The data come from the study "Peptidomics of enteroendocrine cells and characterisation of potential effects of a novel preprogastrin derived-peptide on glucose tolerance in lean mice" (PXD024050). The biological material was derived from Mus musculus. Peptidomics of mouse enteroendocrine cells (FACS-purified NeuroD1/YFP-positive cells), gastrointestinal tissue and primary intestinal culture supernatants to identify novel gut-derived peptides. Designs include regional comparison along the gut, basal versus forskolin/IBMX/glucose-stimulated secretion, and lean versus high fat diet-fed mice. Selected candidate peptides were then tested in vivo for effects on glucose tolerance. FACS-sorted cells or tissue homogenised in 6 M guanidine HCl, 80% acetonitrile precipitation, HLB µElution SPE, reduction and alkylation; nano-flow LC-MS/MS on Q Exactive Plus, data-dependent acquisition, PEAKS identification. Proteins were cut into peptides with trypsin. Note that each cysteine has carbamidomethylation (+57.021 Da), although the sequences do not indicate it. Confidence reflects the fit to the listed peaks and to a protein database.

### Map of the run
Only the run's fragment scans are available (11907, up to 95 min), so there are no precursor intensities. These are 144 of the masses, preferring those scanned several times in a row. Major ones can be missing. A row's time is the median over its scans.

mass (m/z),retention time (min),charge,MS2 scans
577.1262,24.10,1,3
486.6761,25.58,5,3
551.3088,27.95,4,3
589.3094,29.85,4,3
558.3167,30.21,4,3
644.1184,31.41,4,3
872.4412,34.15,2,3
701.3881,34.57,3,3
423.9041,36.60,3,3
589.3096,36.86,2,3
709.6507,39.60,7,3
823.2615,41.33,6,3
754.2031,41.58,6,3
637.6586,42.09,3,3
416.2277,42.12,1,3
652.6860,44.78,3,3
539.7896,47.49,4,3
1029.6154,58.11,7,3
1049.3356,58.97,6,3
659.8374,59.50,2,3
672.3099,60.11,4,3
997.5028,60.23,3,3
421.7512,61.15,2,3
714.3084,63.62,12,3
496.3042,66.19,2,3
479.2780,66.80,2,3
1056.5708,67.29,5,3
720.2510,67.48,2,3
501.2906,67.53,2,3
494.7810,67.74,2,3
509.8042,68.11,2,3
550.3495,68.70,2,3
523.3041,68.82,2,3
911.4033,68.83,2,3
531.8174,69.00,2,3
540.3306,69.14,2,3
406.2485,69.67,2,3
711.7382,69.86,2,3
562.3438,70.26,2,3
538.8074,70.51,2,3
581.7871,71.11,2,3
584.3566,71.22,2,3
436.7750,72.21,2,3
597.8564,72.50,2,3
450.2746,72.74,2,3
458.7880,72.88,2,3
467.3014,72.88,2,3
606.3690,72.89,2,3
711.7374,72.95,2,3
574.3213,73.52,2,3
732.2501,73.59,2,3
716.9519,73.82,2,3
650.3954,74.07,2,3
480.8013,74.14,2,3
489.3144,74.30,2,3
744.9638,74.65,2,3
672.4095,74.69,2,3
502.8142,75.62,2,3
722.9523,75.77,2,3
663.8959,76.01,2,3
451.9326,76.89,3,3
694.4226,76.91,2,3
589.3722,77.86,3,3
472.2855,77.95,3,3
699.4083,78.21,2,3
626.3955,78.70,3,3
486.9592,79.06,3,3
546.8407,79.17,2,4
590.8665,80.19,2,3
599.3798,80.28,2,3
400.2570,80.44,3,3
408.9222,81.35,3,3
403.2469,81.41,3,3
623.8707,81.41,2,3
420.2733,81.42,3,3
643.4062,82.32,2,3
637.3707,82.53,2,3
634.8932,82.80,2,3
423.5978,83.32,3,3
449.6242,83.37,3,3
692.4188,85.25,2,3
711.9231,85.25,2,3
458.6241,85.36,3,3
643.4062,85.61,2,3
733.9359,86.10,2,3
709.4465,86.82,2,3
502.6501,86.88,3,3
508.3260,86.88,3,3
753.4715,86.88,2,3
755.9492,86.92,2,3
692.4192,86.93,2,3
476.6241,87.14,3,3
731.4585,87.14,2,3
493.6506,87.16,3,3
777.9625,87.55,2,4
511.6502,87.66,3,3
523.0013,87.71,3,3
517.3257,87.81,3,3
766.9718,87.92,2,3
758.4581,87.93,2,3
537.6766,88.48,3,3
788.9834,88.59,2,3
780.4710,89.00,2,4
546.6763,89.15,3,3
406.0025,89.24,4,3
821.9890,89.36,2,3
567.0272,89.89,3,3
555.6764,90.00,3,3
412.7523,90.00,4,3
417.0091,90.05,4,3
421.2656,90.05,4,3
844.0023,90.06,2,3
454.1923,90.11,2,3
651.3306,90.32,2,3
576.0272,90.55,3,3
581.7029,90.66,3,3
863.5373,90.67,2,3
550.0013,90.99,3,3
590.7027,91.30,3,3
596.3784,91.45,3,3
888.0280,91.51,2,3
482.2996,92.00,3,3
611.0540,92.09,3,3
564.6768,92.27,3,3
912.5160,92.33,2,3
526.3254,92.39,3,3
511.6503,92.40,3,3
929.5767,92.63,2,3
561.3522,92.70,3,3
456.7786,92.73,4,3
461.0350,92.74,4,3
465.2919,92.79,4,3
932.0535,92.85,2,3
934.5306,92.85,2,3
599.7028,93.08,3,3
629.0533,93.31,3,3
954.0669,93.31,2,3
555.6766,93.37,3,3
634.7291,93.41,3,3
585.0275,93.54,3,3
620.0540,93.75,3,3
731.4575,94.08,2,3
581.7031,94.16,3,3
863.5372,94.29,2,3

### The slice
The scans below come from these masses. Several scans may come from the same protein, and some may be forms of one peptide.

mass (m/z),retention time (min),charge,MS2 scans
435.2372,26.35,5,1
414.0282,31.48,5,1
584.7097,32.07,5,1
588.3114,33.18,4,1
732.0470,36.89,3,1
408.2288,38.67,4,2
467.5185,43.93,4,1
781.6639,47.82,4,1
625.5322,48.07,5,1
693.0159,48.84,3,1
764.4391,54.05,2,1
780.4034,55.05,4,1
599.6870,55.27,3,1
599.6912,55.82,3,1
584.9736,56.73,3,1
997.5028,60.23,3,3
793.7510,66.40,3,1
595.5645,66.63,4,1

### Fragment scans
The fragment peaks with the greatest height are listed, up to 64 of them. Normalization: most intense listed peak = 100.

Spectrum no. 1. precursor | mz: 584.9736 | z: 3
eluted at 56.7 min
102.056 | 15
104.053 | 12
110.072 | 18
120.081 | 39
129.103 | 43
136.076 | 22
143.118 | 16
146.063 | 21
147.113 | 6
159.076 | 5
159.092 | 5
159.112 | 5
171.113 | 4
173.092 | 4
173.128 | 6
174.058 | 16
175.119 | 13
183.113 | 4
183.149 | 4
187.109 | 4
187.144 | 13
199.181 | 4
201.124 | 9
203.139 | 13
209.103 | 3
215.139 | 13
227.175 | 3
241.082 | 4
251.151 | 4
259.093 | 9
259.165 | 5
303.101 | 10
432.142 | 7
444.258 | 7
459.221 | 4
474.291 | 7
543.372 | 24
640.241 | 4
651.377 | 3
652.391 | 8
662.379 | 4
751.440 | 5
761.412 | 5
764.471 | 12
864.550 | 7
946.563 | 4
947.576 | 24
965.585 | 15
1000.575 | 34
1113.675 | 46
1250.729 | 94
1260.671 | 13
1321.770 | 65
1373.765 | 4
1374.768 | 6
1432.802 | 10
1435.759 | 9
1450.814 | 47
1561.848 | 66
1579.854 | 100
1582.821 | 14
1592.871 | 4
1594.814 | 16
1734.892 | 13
What each peak is: 102.056 is imm. E, 104.053 is imm. M, 110.072 is imm. H, 146.063 is a1, 159.076 is internal-SA, 173.128 is internal-LS-CO, 174.058 is b1, 175.119 is y1, 183.113 is internal-LS-H2O, 199.181 is internal-LL-CO, 201.124 is internal-LS, 209.103 is internal-AH, 227.175 is internal-LL, 241.082 is internal-EE-H2O, 251.151 is internal-HL, 259.093 is internal-EE, 303.101 is b2, 432.142 is b3, 444.258 is y8 2+, 543.372 is y4, 640.241 is b5, 1113.675 is y10, 1250.729 is y11, 1321.770 is y12, 1432.802 is y13-H2O, 1450.814 is y13, 1561.848 is y14-H2O, 1579.854 is y14
Best candidate: [Acetyl]-MEEAHLLSAADVLRR, probability 99%

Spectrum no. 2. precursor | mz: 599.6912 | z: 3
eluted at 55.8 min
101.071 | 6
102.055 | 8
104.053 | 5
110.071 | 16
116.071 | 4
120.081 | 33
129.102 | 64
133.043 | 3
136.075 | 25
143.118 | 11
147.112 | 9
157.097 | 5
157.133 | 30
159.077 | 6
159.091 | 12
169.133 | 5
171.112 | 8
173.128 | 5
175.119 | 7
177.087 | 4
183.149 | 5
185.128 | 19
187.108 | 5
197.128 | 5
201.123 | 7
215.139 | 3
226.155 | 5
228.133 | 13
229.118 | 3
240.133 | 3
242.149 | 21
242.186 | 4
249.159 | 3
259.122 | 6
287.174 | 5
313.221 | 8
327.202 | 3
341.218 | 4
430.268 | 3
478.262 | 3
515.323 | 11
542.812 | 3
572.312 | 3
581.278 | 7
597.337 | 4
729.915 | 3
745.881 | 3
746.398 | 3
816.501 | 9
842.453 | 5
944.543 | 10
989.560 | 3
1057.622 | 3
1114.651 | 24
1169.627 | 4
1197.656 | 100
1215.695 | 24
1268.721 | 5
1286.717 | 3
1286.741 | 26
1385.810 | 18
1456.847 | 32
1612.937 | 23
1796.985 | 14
What each peak is: 101.071 is imm. Q, 102.055 is imm. E, 157.133 is a2, 175.119 is y1, 185.128 is b2, 228.133 is internal-GVA, 242.149 is b3, 313.221 is a4, 327.202 is internal-GVAV, 341.218 is b4, 816.501 is y7, 944.543 is y8, 1057.622 is y9, 1114.651 is y10, 1215.695 is y11, 1268.721 is y12-H2O, 1286.741 is y12, 1385.810 is y13, 1456.847 is y14, 1612.937 is y16
Best candidate: ALGVAVATGLQTELGKIR, probability 99%

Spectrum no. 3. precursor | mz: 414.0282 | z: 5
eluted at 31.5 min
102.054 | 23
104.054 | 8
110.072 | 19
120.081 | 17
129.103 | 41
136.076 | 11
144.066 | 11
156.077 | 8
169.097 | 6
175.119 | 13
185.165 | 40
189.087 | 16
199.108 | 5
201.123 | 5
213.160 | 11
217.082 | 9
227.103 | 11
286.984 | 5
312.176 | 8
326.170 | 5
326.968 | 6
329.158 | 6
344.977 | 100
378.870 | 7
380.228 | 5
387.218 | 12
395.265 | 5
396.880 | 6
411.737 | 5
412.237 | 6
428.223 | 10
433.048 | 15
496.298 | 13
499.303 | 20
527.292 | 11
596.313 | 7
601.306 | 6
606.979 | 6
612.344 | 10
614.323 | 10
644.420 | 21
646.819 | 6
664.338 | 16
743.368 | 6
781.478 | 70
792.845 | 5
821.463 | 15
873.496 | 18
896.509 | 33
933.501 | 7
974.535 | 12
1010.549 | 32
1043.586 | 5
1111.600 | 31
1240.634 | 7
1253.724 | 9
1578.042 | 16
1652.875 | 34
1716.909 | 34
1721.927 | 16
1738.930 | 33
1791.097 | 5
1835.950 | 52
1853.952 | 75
What each peak is: 102.054 is imm. E, 110.072 is imm. H, 156.077 is y1, 185.165 is a2, 189.087 is internal-SE-CO, 213.160 is b2, 217.082 is internal-SE, 312.176 is y2, 329.158 is internal-DGR, 428.223 is internal-VDGR, 664.338 is y11 2+, 781.478 is y6, 896.509 is y7, 1010.549 is y8, 1111.600 is y9, 1240.634 is y10, 1721.927 is y15-NH3, 1738.930 is y15, 1835.950 is y16-H2O, 1853.952 is y16
Best candidate: IVDGRVVSETNDTRVLRH, probability 99%

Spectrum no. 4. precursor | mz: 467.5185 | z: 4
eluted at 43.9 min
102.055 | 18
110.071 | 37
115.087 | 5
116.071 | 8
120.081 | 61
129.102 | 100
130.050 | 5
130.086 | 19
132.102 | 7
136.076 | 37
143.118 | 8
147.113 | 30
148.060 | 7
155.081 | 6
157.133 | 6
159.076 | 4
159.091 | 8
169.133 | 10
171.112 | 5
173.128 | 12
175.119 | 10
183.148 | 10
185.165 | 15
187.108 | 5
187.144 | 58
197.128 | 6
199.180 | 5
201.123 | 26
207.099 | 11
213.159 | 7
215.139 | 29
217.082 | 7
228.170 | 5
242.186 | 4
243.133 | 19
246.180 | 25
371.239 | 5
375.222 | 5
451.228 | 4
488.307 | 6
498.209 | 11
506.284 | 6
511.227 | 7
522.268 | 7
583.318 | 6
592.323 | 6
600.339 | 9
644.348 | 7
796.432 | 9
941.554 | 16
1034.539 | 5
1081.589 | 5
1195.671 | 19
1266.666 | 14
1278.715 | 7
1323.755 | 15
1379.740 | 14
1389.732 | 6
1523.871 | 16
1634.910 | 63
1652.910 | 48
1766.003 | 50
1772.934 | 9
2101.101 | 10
What each peak is: 102.055 is imm. E, 110.071 is imm. H, 129.102 is y1-H2O, 130.086 is y1-NH3, 147.113 is y1, 173.128 is internal-SL-CO, 187.144 is a2, 197.128 is b2-H2O, 201.123 is internal-SL, 215.139 is b2, 217.082 is internal-ES, 228.170 is y2-H2O, 242.186 is internal-LK, 243.133 is internal-LE, 246.180 is y2, 375.222 is y3, 488.307 is y4, 1195.671 is y10, 1266.666 is b11, 1323.755 is y11, 1379.740 is b12, 1523.871 is y13, 1634.910 is y14-H2O, 1652.910 is y14, 1766.003 is y15
Best candidate: TLESLKLSHEQLLEVK, probability 99%

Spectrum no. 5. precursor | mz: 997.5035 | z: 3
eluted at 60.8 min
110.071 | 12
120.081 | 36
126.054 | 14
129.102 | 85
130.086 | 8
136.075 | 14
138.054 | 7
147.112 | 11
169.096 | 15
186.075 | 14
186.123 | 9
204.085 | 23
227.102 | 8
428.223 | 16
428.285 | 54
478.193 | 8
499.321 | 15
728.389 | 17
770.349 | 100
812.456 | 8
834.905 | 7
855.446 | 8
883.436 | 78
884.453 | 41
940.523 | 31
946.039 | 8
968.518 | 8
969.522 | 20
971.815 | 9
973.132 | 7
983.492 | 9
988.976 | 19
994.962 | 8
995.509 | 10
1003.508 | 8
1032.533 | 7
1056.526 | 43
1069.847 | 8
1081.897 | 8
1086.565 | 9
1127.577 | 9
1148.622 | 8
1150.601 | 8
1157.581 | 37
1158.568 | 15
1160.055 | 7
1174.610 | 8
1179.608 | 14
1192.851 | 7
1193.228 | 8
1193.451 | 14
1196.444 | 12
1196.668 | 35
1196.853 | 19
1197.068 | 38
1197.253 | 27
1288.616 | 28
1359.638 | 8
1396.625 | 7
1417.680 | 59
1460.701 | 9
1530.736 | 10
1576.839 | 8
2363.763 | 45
What each peak is: 120.081 is imm. F, 129.102 is y1-H2O, 130.086 is y1-NH3, 147.112 is y1, 428.285 is y4, 478.193 is internal-SFNE, 499.321 is y5, 728.389 is y7, 812.456 is b7, 940.523 is b8, 1056.526 is y11, 1157.581 is y12, 1174.610 is b10, 1288.616 is y13, 1359.638 is y14, 1417.680 is b12, 1460.701 is y15
Best candidate: SRIVENLQSFNEITAMTGDGVNDAPALK, probability 90%

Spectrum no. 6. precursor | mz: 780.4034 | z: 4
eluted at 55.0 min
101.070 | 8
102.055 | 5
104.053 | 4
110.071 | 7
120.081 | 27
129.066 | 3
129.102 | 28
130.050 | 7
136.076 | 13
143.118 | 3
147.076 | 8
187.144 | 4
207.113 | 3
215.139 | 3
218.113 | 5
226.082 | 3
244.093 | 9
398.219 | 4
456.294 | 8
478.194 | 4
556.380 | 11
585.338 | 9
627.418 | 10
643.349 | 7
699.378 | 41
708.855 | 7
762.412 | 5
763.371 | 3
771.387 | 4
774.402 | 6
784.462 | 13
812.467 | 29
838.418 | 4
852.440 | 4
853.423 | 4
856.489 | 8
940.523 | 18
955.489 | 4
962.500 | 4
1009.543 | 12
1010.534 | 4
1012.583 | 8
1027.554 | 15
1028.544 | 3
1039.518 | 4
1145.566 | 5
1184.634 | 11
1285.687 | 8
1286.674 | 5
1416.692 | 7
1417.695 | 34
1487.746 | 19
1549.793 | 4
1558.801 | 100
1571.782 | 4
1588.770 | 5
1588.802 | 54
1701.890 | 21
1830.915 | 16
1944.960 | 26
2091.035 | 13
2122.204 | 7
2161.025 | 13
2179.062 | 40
Relative to scan 5, the neutral mass is about 128.10 Da heavier. Shared peaks include that scan's b7, b8 and b12. Shifted by that mass: that scan's y4 to 556.380 (y5 here), y5 to 627.418 (y6 here), y7 to 856.489 (y8 here), y11 to 1184.634 (y12 here), y12 to 1285.687 (y13 here).
What each peak is: 101.070 is imm. Q, 102.055 is imm. E, 104.053 is imm. M, 120.081 is imm. F, 129.102 is y1-H2O, 187.144 is internal-IT-CO, 215.139 is internal-IT, 226.082 is internal-EN-H2O, 244.093 is internal-EN, 398.219 is b7-NH3 2+, 456.294 is b4, 478.194 is internal-SFNE, 556.380 is y5, 585.338 is b5, 627.418 is y6, 643.349 is y13 2+, 699.378 is b6, 708.855 is y14 2+, 812.467 is b7, 856.489 is y8, 940.523 is b8, 1009.543 is b9-H2O, 1010.534 is b9-NH3, 1012.583 is y10, 1027.554 is b9, 1145.566 is y22-NH3 2+, 1184.634 is y12, 1285.687 is y13, 1416.692 is y14, 1417.695 is b12, 1487.746 is y15, 1571.782 is y16-NH3, 1588.802 is y16, 1701.890 is y17, 1830.915 is y18, 1944.960 is y19, 2161.025 is y21-H2O, 2179.062 is y21
Best candidate: SRIVENLQSFNEITAMTGDGVNDAPALKK, probability 99%

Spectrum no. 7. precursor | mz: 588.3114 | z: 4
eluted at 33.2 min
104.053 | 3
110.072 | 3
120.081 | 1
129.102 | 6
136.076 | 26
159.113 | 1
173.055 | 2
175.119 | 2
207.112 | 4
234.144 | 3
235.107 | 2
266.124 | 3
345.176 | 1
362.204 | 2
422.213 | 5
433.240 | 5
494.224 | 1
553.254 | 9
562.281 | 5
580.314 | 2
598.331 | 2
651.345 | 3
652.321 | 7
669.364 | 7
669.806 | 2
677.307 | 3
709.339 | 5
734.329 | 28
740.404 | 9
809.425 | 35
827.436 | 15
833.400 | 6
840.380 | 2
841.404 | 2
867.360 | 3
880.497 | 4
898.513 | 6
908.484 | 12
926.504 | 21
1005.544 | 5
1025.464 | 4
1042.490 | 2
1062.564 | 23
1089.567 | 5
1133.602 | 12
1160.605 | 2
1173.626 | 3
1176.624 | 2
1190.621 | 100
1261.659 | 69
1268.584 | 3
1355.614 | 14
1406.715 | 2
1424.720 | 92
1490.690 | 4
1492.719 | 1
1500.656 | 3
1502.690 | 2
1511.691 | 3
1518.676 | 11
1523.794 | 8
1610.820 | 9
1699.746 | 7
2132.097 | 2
What each peak is: 120.081 is b2-NH3 2+, 136.076 is imm. Y, 175.119 is y1, 207.112 is internal-YA-CO, 235.107 is internal-YA, 580.314 is b6-H2O, 598.331 is b6, 669.364 is b7, 740.404 is b8, 809.425 is b9-H2O, 827.436 is b9, 898.513 is a10, 926.504 is b10, 1005.544 is y10, 1062.564 is y11, 1089.567 is b11, 1133.602 is y12, 1160.605 is b12, 1190.621 is y13, 1261.659 is y14, 1406.715 is y15-H2O, 1424.720 is y15, 1523.794 is y16, 1610.820 is y17
Best candidate: VRPASSAASVYAGAGGSGSRISVSR, probability 90%
Probably mixed in: HQGVMVGMGQKDSYVGDEAQSK/4 at m/z 588.52, with 234.144 is y2, 266.124 is b2, 362.204 is y3, 422.213 is b4, 433.240 is y4, 553.254 is b5, 562.281 is y5, 652.321 is b6, 677.307 is y6, 734.329 is y7, 833.400 is y8, 840.380 is b8, 1025.464 is b10, 1268.584 is b12, 1355.614 is b13, 1511.691 is y14, 1518.676 is b14, 1699.746 is y16

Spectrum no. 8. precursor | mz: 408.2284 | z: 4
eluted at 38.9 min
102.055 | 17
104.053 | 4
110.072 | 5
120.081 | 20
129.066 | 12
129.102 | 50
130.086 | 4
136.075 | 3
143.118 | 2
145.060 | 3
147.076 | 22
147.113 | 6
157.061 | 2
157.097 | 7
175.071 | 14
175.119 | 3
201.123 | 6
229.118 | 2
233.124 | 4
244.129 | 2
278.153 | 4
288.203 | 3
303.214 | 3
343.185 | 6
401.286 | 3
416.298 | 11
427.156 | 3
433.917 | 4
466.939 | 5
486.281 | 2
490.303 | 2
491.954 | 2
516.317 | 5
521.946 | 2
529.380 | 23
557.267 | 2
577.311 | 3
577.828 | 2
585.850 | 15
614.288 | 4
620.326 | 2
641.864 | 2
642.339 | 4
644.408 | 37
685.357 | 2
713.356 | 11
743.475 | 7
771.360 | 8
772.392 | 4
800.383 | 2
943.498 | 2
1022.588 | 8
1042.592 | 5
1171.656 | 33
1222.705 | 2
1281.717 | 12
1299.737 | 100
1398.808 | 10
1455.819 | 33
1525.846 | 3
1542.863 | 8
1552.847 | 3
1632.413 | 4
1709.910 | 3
What each peak is: 102.055 is imm. E, 129.102 is y1-H2O, 130.086 is y1-NH3, 145.060 is internal-SG, 147.076 is a2, 147.113 is y1, 157.061 is b2-H2O, 157.097 is internal-GV, 175.071 is b2, 201.123 is internal-VE-CO, 229.118 is internal-VE, 244.129 is internal-SGV, 303.214 is y2, 416.298 is y3, 433.917 is y11 3+, 466.939 is y12 3+, 529.380 is y4, 585.850 is y10 2+, 641.864 is y11-NH3 2+, 644.408 is y5, 743.475 is y6, 1281.717 is y11-H2O, 1299.737 is y11, 1398.808 is y12, 1455.819 is y13, 1525.846 is y14-NH3, 1542.863 is y14
Best candidate: SSGVEGRDVVDLIRK, probability 99%

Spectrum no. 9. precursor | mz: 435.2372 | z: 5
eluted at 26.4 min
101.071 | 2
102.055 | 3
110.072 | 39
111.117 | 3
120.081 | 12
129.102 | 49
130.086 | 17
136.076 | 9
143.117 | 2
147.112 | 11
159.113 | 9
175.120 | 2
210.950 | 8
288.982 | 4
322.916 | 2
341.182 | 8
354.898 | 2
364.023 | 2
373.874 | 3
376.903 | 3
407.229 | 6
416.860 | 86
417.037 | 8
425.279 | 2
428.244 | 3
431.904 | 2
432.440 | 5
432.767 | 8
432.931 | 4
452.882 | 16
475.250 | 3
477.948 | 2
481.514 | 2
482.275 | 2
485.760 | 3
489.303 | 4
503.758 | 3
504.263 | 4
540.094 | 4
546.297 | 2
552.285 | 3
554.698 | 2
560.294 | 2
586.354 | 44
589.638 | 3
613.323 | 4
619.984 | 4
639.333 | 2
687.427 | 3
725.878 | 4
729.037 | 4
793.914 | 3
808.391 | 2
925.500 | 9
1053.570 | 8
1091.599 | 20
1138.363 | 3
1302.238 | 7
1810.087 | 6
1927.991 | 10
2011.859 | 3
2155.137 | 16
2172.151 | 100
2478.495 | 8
What each peak is: 102.055 is imm. E, 110.072 is imm. H, 120.081 is imm. F, 129.102 is y1-H2O, 130.086 is y1-NH3, 147.112 is y1, 159.113 is y3 2+, 341.182 is internal-PTAA, 373.874 is b9 3+, 475.250 is b7 2+, 489.303 is y5, 503.758 is b8 2+, 560.294 is b9 2+, 586.354 is y6, 793.914 is b14 2+, 925.500 is y9, 1053.570 is y11, 2172.151 is parent
Best candidate: FRKEMEKGLGATTHPTAAVK, probability 90%

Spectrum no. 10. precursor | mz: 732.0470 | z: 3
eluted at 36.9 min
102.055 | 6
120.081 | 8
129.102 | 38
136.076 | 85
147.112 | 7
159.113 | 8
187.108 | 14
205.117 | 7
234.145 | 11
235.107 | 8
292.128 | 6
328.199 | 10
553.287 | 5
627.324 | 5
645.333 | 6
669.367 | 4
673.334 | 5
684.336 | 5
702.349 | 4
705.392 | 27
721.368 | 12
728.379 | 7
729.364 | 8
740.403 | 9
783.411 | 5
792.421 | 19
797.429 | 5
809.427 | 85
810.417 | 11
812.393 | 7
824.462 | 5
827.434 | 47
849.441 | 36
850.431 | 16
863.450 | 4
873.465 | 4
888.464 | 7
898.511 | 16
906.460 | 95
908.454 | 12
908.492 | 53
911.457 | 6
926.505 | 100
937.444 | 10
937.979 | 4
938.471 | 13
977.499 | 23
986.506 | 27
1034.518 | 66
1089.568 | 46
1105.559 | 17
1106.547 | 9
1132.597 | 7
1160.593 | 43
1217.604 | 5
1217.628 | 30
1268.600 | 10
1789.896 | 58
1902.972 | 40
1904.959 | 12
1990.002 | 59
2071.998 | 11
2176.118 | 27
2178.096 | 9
Relative to scan 7, the neutral mass is about 156.10 Da lighter. The peaks in common include scan 7's b7, b8, b9, b10, b11 and b12. Moved by the same mass: that scan's y10 to 849.441 (y9 here), y11 to 906.460 (y10 here), y12 to 977.499 (y11 here), y13 to 1034.518 (y12 here), y14 to 1105.559 (y13 here).
What each peak is: 120.081 is b2-NH3 2+, 136.076 is imm. Y, 187.108 is y2-H2O, 205.117 is y2, 235.107 is internal-YA, 292.128 is internal-YAG, 553.287 is y13 2+, 669.367 is b7, 705.392 is y7, 740.403 is b8, 792.421 is y8, 809.427 is b9-H2O, 810.417 is b9-NH3, 827.434 is b9, 849.441 is y9, 898.511 is a10, 906.460 is y10, 908.492 is b10-H2O, 926.505 is b10, 977.499 is y11, 986.506 is b22-H2O 2+, 1034.518 is y12, 1089.568 is b11, 1105.559 is y13, 1160.593 is b12, 1217.628 is b13, 1789.896 is b20, 1902.972 is b21, 1990.002 is b22
Best candidate: VRPASSAASVYAGAGGSGSRISVS, probability 99%

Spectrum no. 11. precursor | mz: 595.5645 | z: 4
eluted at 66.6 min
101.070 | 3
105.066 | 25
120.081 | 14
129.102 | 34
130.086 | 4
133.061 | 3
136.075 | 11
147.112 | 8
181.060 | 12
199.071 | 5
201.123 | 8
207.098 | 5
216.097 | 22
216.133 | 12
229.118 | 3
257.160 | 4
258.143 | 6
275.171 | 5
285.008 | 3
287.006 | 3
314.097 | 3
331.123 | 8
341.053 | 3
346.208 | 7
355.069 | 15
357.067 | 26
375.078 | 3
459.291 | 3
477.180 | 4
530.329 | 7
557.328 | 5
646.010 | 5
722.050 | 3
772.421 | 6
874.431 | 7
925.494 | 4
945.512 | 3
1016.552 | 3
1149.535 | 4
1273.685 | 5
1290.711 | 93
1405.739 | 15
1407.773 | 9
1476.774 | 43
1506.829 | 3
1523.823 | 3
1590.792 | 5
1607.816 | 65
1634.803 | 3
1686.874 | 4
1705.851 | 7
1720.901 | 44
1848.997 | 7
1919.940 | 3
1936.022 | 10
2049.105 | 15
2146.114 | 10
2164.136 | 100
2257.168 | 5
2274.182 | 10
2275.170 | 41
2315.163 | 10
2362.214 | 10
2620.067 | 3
What each peak is: 101.070 is imm. Q, 129.102 is y1-H2O, 130.086 is y1-NH3, 136.075 is imm. Y, 147.112 is y1, 199.071 is b2-NH3, 201.123 is internal-LS, 216.097 is b2, 216.133 is internal-SK, 229.118 is internal-DL, 257.160 is y2-H2O, 258.143 is y2-NH3, 275.171 is y2, 314.097 is b3-NH3, 331.123 is b3, 346.208 is y3, 459.291 is y4, 530.329 is y5, 646.010 is y17 3+, 722.050 is y19 3+, 772.421 is b7, 1016.552 is y18-NH3 2+, 1273.685 is y11-NH3, 1290.711 is y11, 1405.739 is y12, 1476.774 is y13, 1590.792 is y14-NH3, 1607.816 is y14, 1848.997 is y16, 1936.022 is y17, 2049.105 is y18, 2146.114 is y19-H2O, 2164.136 is y19, 2274.182 is y20-H2O, 2275.170 is y20-NH3
Best candidate: SQDLSKIMADIRAQYEALAQK, probability 99%

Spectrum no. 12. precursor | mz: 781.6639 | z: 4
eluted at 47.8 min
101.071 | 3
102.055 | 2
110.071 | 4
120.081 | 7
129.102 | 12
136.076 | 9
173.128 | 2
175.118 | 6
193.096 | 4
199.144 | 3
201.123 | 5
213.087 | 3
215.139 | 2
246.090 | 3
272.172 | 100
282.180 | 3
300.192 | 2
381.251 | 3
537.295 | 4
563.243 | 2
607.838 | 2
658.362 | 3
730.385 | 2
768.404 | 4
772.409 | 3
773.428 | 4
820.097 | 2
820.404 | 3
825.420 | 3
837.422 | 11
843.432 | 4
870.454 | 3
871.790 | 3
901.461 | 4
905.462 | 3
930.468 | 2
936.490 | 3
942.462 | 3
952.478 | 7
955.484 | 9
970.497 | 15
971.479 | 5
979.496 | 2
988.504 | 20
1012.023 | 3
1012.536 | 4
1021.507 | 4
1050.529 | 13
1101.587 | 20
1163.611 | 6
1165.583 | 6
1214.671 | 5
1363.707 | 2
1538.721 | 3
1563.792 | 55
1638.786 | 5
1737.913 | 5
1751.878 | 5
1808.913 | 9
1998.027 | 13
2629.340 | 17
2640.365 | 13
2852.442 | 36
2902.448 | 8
What each peak is: 101.071 is imm. Q, 102.055 is imm. E, 110.071 is imm. H, 173.128 is internal-SI-CO, 175.118 is y1, 201.123 is internal-SI, 213.087 is internal-PD, 215.139 is internal-TL, 272.172 is y2, 282.180 is internal-AIP, 607.838 is b11 2+, 658.362 is b12 2+, 768.404 is y14 2+, 901.461 is b8, 955.484 is y18 2+, 970.497 is b9-H2O, 971.479 is b9-NH3, 979.496 is b19-NH3 2+, 988.504 is b9, 1012.023 is y19 2+, 1021.507 is y9, 1101.587 is b10, 1214.671 is b11, 1751.878 is y16, 1808.913 is y17, 2640.365 is b25, 2852.442 is b27
Best candidate: STTLRVDQSILTGESVSVTKHTDAIPDPR, probability 90%

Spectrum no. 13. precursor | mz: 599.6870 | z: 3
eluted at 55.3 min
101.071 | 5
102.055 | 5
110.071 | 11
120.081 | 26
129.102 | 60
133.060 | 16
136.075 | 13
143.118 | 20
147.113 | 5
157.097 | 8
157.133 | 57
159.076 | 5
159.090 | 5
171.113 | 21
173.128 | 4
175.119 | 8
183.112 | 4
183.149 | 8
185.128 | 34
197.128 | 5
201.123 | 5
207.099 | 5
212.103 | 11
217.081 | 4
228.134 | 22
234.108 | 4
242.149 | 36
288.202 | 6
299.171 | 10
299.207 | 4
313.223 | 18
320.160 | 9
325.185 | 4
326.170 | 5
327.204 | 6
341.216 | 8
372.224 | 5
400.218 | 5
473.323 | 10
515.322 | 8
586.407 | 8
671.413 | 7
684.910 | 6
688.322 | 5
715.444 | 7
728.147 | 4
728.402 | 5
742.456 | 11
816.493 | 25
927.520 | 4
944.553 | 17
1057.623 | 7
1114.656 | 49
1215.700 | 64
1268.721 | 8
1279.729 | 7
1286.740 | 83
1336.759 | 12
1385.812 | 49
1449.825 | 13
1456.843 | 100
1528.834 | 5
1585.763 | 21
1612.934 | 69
The same precursor as scan 2. The peaks in common include that scan's y7, y8, y10, y11, y12, y13, y14 and y16.
What each peak is: 101.071 is imm. Q, 102.055 is imm. E, 129.102 is internal-GV-CO, 143.118 is internal-LG-CO, 157.097 is internal-GV, 157.133 is a2, 159.076 is internal-TG, 171.113 is internal-LG, 175.119 is y1, 185.128 is b2, 228.134 is internal-GVA, 242.149 is b3, 288.202 is y2, 299.171 is internal-GLQ, 299.207 is internal-LGK, 313.223 is a4, 327.204 is internal-GVAV, 341.216 is b4, 400.218 is internal-TGLQ, 473.323 is y4, 586.407 is y5, 715.444 is y6, 816.493 is y7, 927.520 is y8-NH3, 944.553 is y8, 1114.656 is y10, 1215.700 is y11, 1268.721 is y12-H2O, 1286.740 is y12, 1385.812 is y13, 1456.843 is y14, 1612.934 is y16
Best candidate: ALGVAVATGLQTELGKIR, probability 90%

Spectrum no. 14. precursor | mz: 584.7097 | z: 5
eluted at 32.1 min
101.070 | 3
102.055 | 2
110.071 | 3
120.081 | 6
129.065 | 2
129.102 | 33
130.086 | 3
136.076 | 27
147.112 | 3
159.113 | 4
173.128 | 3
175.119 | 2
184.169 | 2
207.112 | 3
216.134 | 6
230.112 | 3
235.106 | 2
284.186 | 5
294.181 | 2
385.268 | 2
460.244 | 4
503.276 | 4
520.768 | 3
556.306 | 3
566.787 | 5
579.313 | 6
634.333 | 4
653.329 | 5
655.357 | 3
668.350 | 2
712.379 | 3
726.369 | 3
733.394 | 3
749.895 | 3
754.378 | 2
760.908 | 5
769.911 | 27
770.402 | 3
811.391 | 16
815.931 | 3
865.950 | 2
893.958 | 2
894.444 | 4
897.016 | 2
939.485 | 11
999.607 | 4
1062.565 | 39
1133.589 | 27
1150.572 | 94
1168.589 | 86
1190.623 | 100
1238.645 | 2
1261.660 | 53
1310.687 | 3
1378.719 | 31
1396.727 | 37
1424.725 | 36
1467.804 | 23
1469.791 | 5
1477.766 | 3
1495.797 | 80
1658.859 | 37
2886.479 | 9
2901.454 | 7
Compared with scan 7, the neutral mass is about 569.30 Da heavier. Recurring here: scan 7's y1, y11, y13, y14 and y15. Moved by the same mass: scan 7's b9 to 1396.727 (b14 here), b10 to 1495.797 (b15 here), b11 to 1658.859 (b16 here).
What each peak is: 101.070 is imm. Q, 129.065 is internal-AG, 136.076 is imm. Y, 175.119 is y1, 207.112 is internal-YA-CO, 230.112 is internal-SAA, 235.106 is internal-YA, 503.276 is y10 2+, 655.357 is b13 2+, 893.958 is b18 2+, 1062.565 is y11, 1190.623 is y13, 1261.660 is y14, 1378.719 is b14-H2O, 1396.727 is b14, 1424.725 is y15, 1467.804 is a15, 1495.797 is b15, 1658.859 is b16
Best candidate: TPSQRVRPASSAASVYAGAGGSGSRISVSR, probability 90%

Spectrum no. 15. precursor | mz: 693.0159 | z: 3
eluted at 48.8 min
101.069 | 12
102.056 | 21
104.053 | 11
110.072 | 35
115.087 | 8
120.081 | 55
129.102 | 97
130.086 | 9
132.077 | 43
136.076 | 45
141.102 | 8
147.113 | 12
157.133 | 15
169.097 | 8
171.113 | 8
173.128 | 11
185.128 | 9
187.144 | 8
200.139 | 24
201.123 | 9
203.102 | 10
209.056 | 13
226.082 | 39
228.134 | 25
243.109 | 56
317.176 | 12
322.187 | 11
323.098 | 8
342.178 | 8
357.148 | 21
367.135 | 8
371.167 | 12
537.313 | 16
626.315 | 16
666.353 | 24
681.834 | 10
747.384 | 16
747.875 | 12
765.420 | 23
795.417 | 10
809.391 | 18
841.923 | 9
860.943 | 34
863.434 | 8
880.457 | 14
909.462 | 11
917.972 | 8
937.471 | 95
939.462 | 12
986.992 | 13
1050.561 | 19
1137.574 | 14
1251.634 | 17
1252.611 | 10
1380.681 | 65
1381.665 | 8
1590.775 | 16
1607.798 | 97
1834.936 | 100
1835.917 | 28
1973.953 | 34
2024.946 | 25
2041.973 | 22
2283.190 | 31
What each peak is: 101.069 is imm. Q, 102.056 is imm. E, 129.102 is y1-H2O, 130.086 is y1-NH3, 136.076 is imm. Y, 147.113 is y1, 171.113 is internal-LG, 173.128 is internal-SL-CO, 200.139 is internal-NI-CO, 201.123 is internal-SL, 226.082 is b2-NH3, 228.134 is internal-NI, 243.109 is b2, 342.178 is internal-NIN, 357.148 is b3, 537.313 is y4, 626.315 is y11 2+, 666.353 is y5, 681.834 is y12-H2O 2+, 747.384 is y13 2+, 765.420 is y6, 809.391 is b7-NH3, 860.943 is y15 2+, 863.434 is y7-NH3, 880.457 is y7, 909.462 is y16-NH3 2+, 917.972 is y16 2+, 937.471 is y8, 1050.561 is y9, 1137.574 is y10, 1251.634 is y11, 1380.681 is y12, 1590.775 is y14-NH3, 1607.798 is y14, 1834.936 is y16
Best candidate: NQNINLENSLGDVEARYK, probability 99%

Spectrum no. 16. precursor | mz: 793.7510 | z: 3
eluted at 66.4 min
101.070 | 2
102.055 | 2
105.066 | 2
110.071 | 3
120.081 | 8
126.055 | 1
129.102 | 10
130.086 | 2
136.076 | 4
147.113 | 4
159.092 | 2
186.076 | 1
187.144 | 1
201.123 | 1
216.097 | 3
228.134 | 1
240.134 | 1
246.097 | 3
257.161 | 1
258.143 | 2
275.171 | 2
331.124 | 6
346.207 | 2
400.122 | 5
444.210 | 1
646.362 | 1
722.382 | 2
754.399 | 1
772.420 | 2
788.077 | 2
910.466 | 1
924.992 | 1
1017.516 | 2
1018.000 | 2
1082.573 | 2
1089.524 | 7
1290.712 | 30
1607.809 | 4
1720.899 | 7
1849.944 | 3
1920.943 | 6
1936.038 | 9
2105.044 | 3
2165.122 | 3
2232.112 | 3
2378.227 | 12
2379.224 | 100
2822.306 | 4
Same neutral mass as scan 11, at another charge and at about the same time. The peaks in common include scan 11's b3, b7, y1, y2, y3, y11, y14 and y17.
What each peak is: 101.070 is imm. Q, 102.055 is imm. E, 129.102 is y1-H2O, 130.086 is y1-NH3, 136.076 is imm. Y, 147.113 is y1, 216.097 is b2, 257.161 is y2-H2O, 258.143 is y2-NH3, 275.171 is y2, 331.124 is b3, 346.207 is y3, 444.210 is b4, 754.399 is b7-H2O, 772.420 is b7, 788.077 is parent-NH3 3+, 924.992 is y16 2+, 1017.516 is b18 2+, 1082.573 is y19 2+, 1089.524 is b10, 1290.712 is y11, 1607.809 is y14, 1920.943 is b17, 1936.038 is y17, 2105.044 is b19, 2379.224 is parent
Best candidate: SQDLSKIMADIRAQYEALAQK, probability 99%

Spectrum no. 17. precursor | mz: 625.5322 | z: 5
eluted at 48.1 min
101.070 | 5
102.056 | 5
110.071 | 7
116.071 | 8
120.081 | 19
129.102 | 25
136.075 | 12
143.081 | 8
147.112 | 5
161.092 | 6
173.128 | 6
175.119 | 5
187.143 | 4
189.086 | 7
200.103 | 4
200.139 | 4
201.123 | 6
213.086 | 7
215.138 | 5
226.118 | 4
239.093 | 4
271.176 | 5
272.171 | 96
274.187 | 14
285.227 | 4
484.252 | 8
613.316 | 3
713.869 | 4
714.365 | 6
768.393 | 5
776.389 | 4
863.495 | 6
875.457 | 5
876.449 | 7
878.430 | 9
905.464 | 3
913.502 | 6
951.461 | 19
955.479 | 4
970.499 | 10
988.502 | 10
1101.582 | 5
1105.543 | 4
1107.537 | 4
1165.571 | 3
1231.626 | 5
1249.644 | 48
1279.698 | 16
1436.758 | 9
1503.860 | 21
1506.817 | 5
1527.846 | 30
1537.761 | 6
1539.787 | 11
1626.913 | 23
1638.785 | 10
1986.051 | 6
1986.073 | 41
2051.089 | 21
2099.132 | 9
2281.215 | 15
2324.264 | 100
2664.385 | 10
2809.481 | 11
The same neutral mass as scan 12, at another charge and at about the same time. Recurring here: scan 12's b9, b10, y1, y2 and y18 2+.
What each peak is: 101.070 is imm. Q, 102.056 is imm. E, 110.071 is imm. H, 161.092 is a2, 175.119 is y1, 189.086 is b2, 272.171 is y2, 484.252 is y4, 876.449 is y16 2+, 955.479 is y18 2+, 970.499 is b9-H2O, 988.502 is b9, 1101.582 is b10, 1436.758 is y13
Best candidate: STTLRVDQSILTGESVSVTKHTDAIPDPR, probability 90%

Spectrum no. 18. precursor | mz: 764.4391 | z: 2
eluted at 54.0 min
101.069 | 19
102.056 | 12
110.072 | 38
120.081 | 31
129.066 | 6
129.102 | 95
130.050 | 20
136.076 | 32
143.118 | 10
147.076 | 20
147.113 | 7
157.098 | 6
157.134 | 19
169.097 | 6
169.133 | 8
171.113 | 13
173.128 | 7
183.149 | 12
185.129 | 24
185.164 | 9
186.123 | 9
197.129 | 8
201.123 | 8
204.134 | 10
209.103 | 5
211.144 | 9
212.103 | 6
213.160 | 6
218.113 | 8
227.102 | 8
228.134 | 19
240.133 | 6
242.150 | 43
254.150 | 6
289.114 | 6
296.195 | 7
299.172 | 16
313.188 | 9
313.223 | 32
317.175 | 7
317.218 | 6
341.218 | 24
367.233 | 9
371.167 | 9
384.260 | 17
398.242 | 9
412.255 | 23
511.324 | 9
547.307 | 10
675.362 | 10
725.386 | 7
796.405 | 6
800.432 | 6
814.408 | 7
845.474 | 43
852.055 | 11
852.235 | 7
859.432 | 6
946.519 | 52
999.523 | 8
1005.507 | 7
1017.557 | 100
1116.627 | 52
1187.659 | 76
Compared with scan 13, the neutral mass is about 269.18 Da lighter. Recurring here: that scan's b2, b3 and b4. Moved by the same mass: that scan's y7 to 547.307 (y5 here), y8 to 675.362 (y6 here), y10 to 845.474 (y8 here), y11 to 946.519 (y9 here), y12 to 1017.557 (y10 here).
What each peak is: 101.069 is imm. Q, 102.056 is imm. E, 129.102 is y1-H2O, 143.118 is internal-LG-CO, 147.113 is y1, 157.098 is internal-GV, 157.134 is a2, 171.113 is internal-LG, 185.129 is b2, 186.123 is y2-H2O, 204.134 is y2, 228.134 is internal-GVA, 242.150 is b3, 299.172 is internal-GLQ, 313.223 is a4, 317.218 is y3, 341.218 is b4, 384.260 is a5, 412.255 is b5, 511.324 is b6, 547.307 is y5, 675.362 is y6, 845.474 is y8, 946.519 is y9, 1017.557 is y10, 1116.627 is y11, 1187.659 is y12
Best candidate: ALGVAVATGLQTELGK, probability 99%

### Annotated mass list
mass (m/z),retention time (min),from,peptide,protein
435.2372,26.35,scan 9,FRKEMEKGLGATTHPTAAVK,Hk2
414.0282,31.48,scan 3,IVDGRVVSETNDTRVLRH,Krt18 (or a close relative)
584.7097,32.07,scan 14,TPSQRVRPASSAASVYAGAGGSGSRISVSR,Krt18 (or a close relative)
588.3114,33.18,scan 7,VRPASSAASVYAGAGGSGSRISVSR,Krt18 (or a close relative)
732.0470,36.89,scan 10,VRPASSAASVYAGAGGSGSRISVS,Krt18 (or a close relative)
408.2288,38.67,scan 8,SSGVEGRDVVDLIRK,Hk2
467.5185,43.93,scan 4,TLESLKLSHEQLLEVK,Hk2
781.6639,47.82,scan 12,STTLRVDQSILTGESVSVTKHTDAIPDPR,Atp2a3
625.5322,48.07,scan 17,STTLRVDQSILTGESVSVTKHTDAIPDPR,Atp2a3
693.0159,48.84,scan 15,NQNINLENSLGDVEARYK,Krt18 (or a close relative)
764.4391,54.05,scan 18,ALGVAVATGLQTELGK,Atp2a3
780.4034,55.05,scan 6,SRIVENLQSFNEITAMTGDGVNDAPALKK,Atp2a3
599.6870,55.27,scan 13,ALGVAVATGLQTELGKIR,Atp2a3
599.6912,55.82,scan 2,ALGVAVATGLQTELGKIR,Atp2a3
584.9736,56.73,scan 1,[Acetyl]-MEEAHLLSAADVLRR,Atp2a3
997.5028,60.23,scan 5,SRIVENLQSFNEITAMTGDGVNDAPALK,Atp2a3
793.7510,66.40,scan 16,SQDLSKIMADIRAQYEALAQK,Krt18 (or a close relative)
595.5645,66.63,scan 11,SQDLSKIMADIRAQYEALAQK,Krt18 (or a close relative)

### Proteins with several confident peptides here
- Scans 1, 2, 5, 6, 12, 13, 17 and 18: 6 peptides of Sarcoplasmic/endoplasmic reticulum calcium ATPase 3 (Atp2a3, Q64518). These scans cover residues 1-15, 170-198, 219-236 and 685-713 of its 999 residues.
- Scans 3, 7, 10, 11, 14, 15 and 16: 6 peptides of Keratin, type I cytoskeletal 18 (Krt18, P05784). These scans cover residues 22-51, 235-255, 308-325 and 406-423 of its 423 residues.
- Scans 4, 8 and 9: 3 peptides of Hexokinase-2 (Hk2, O08528). These scans cover residues 43-62, 177-191 and 473-488 of its 917 residues.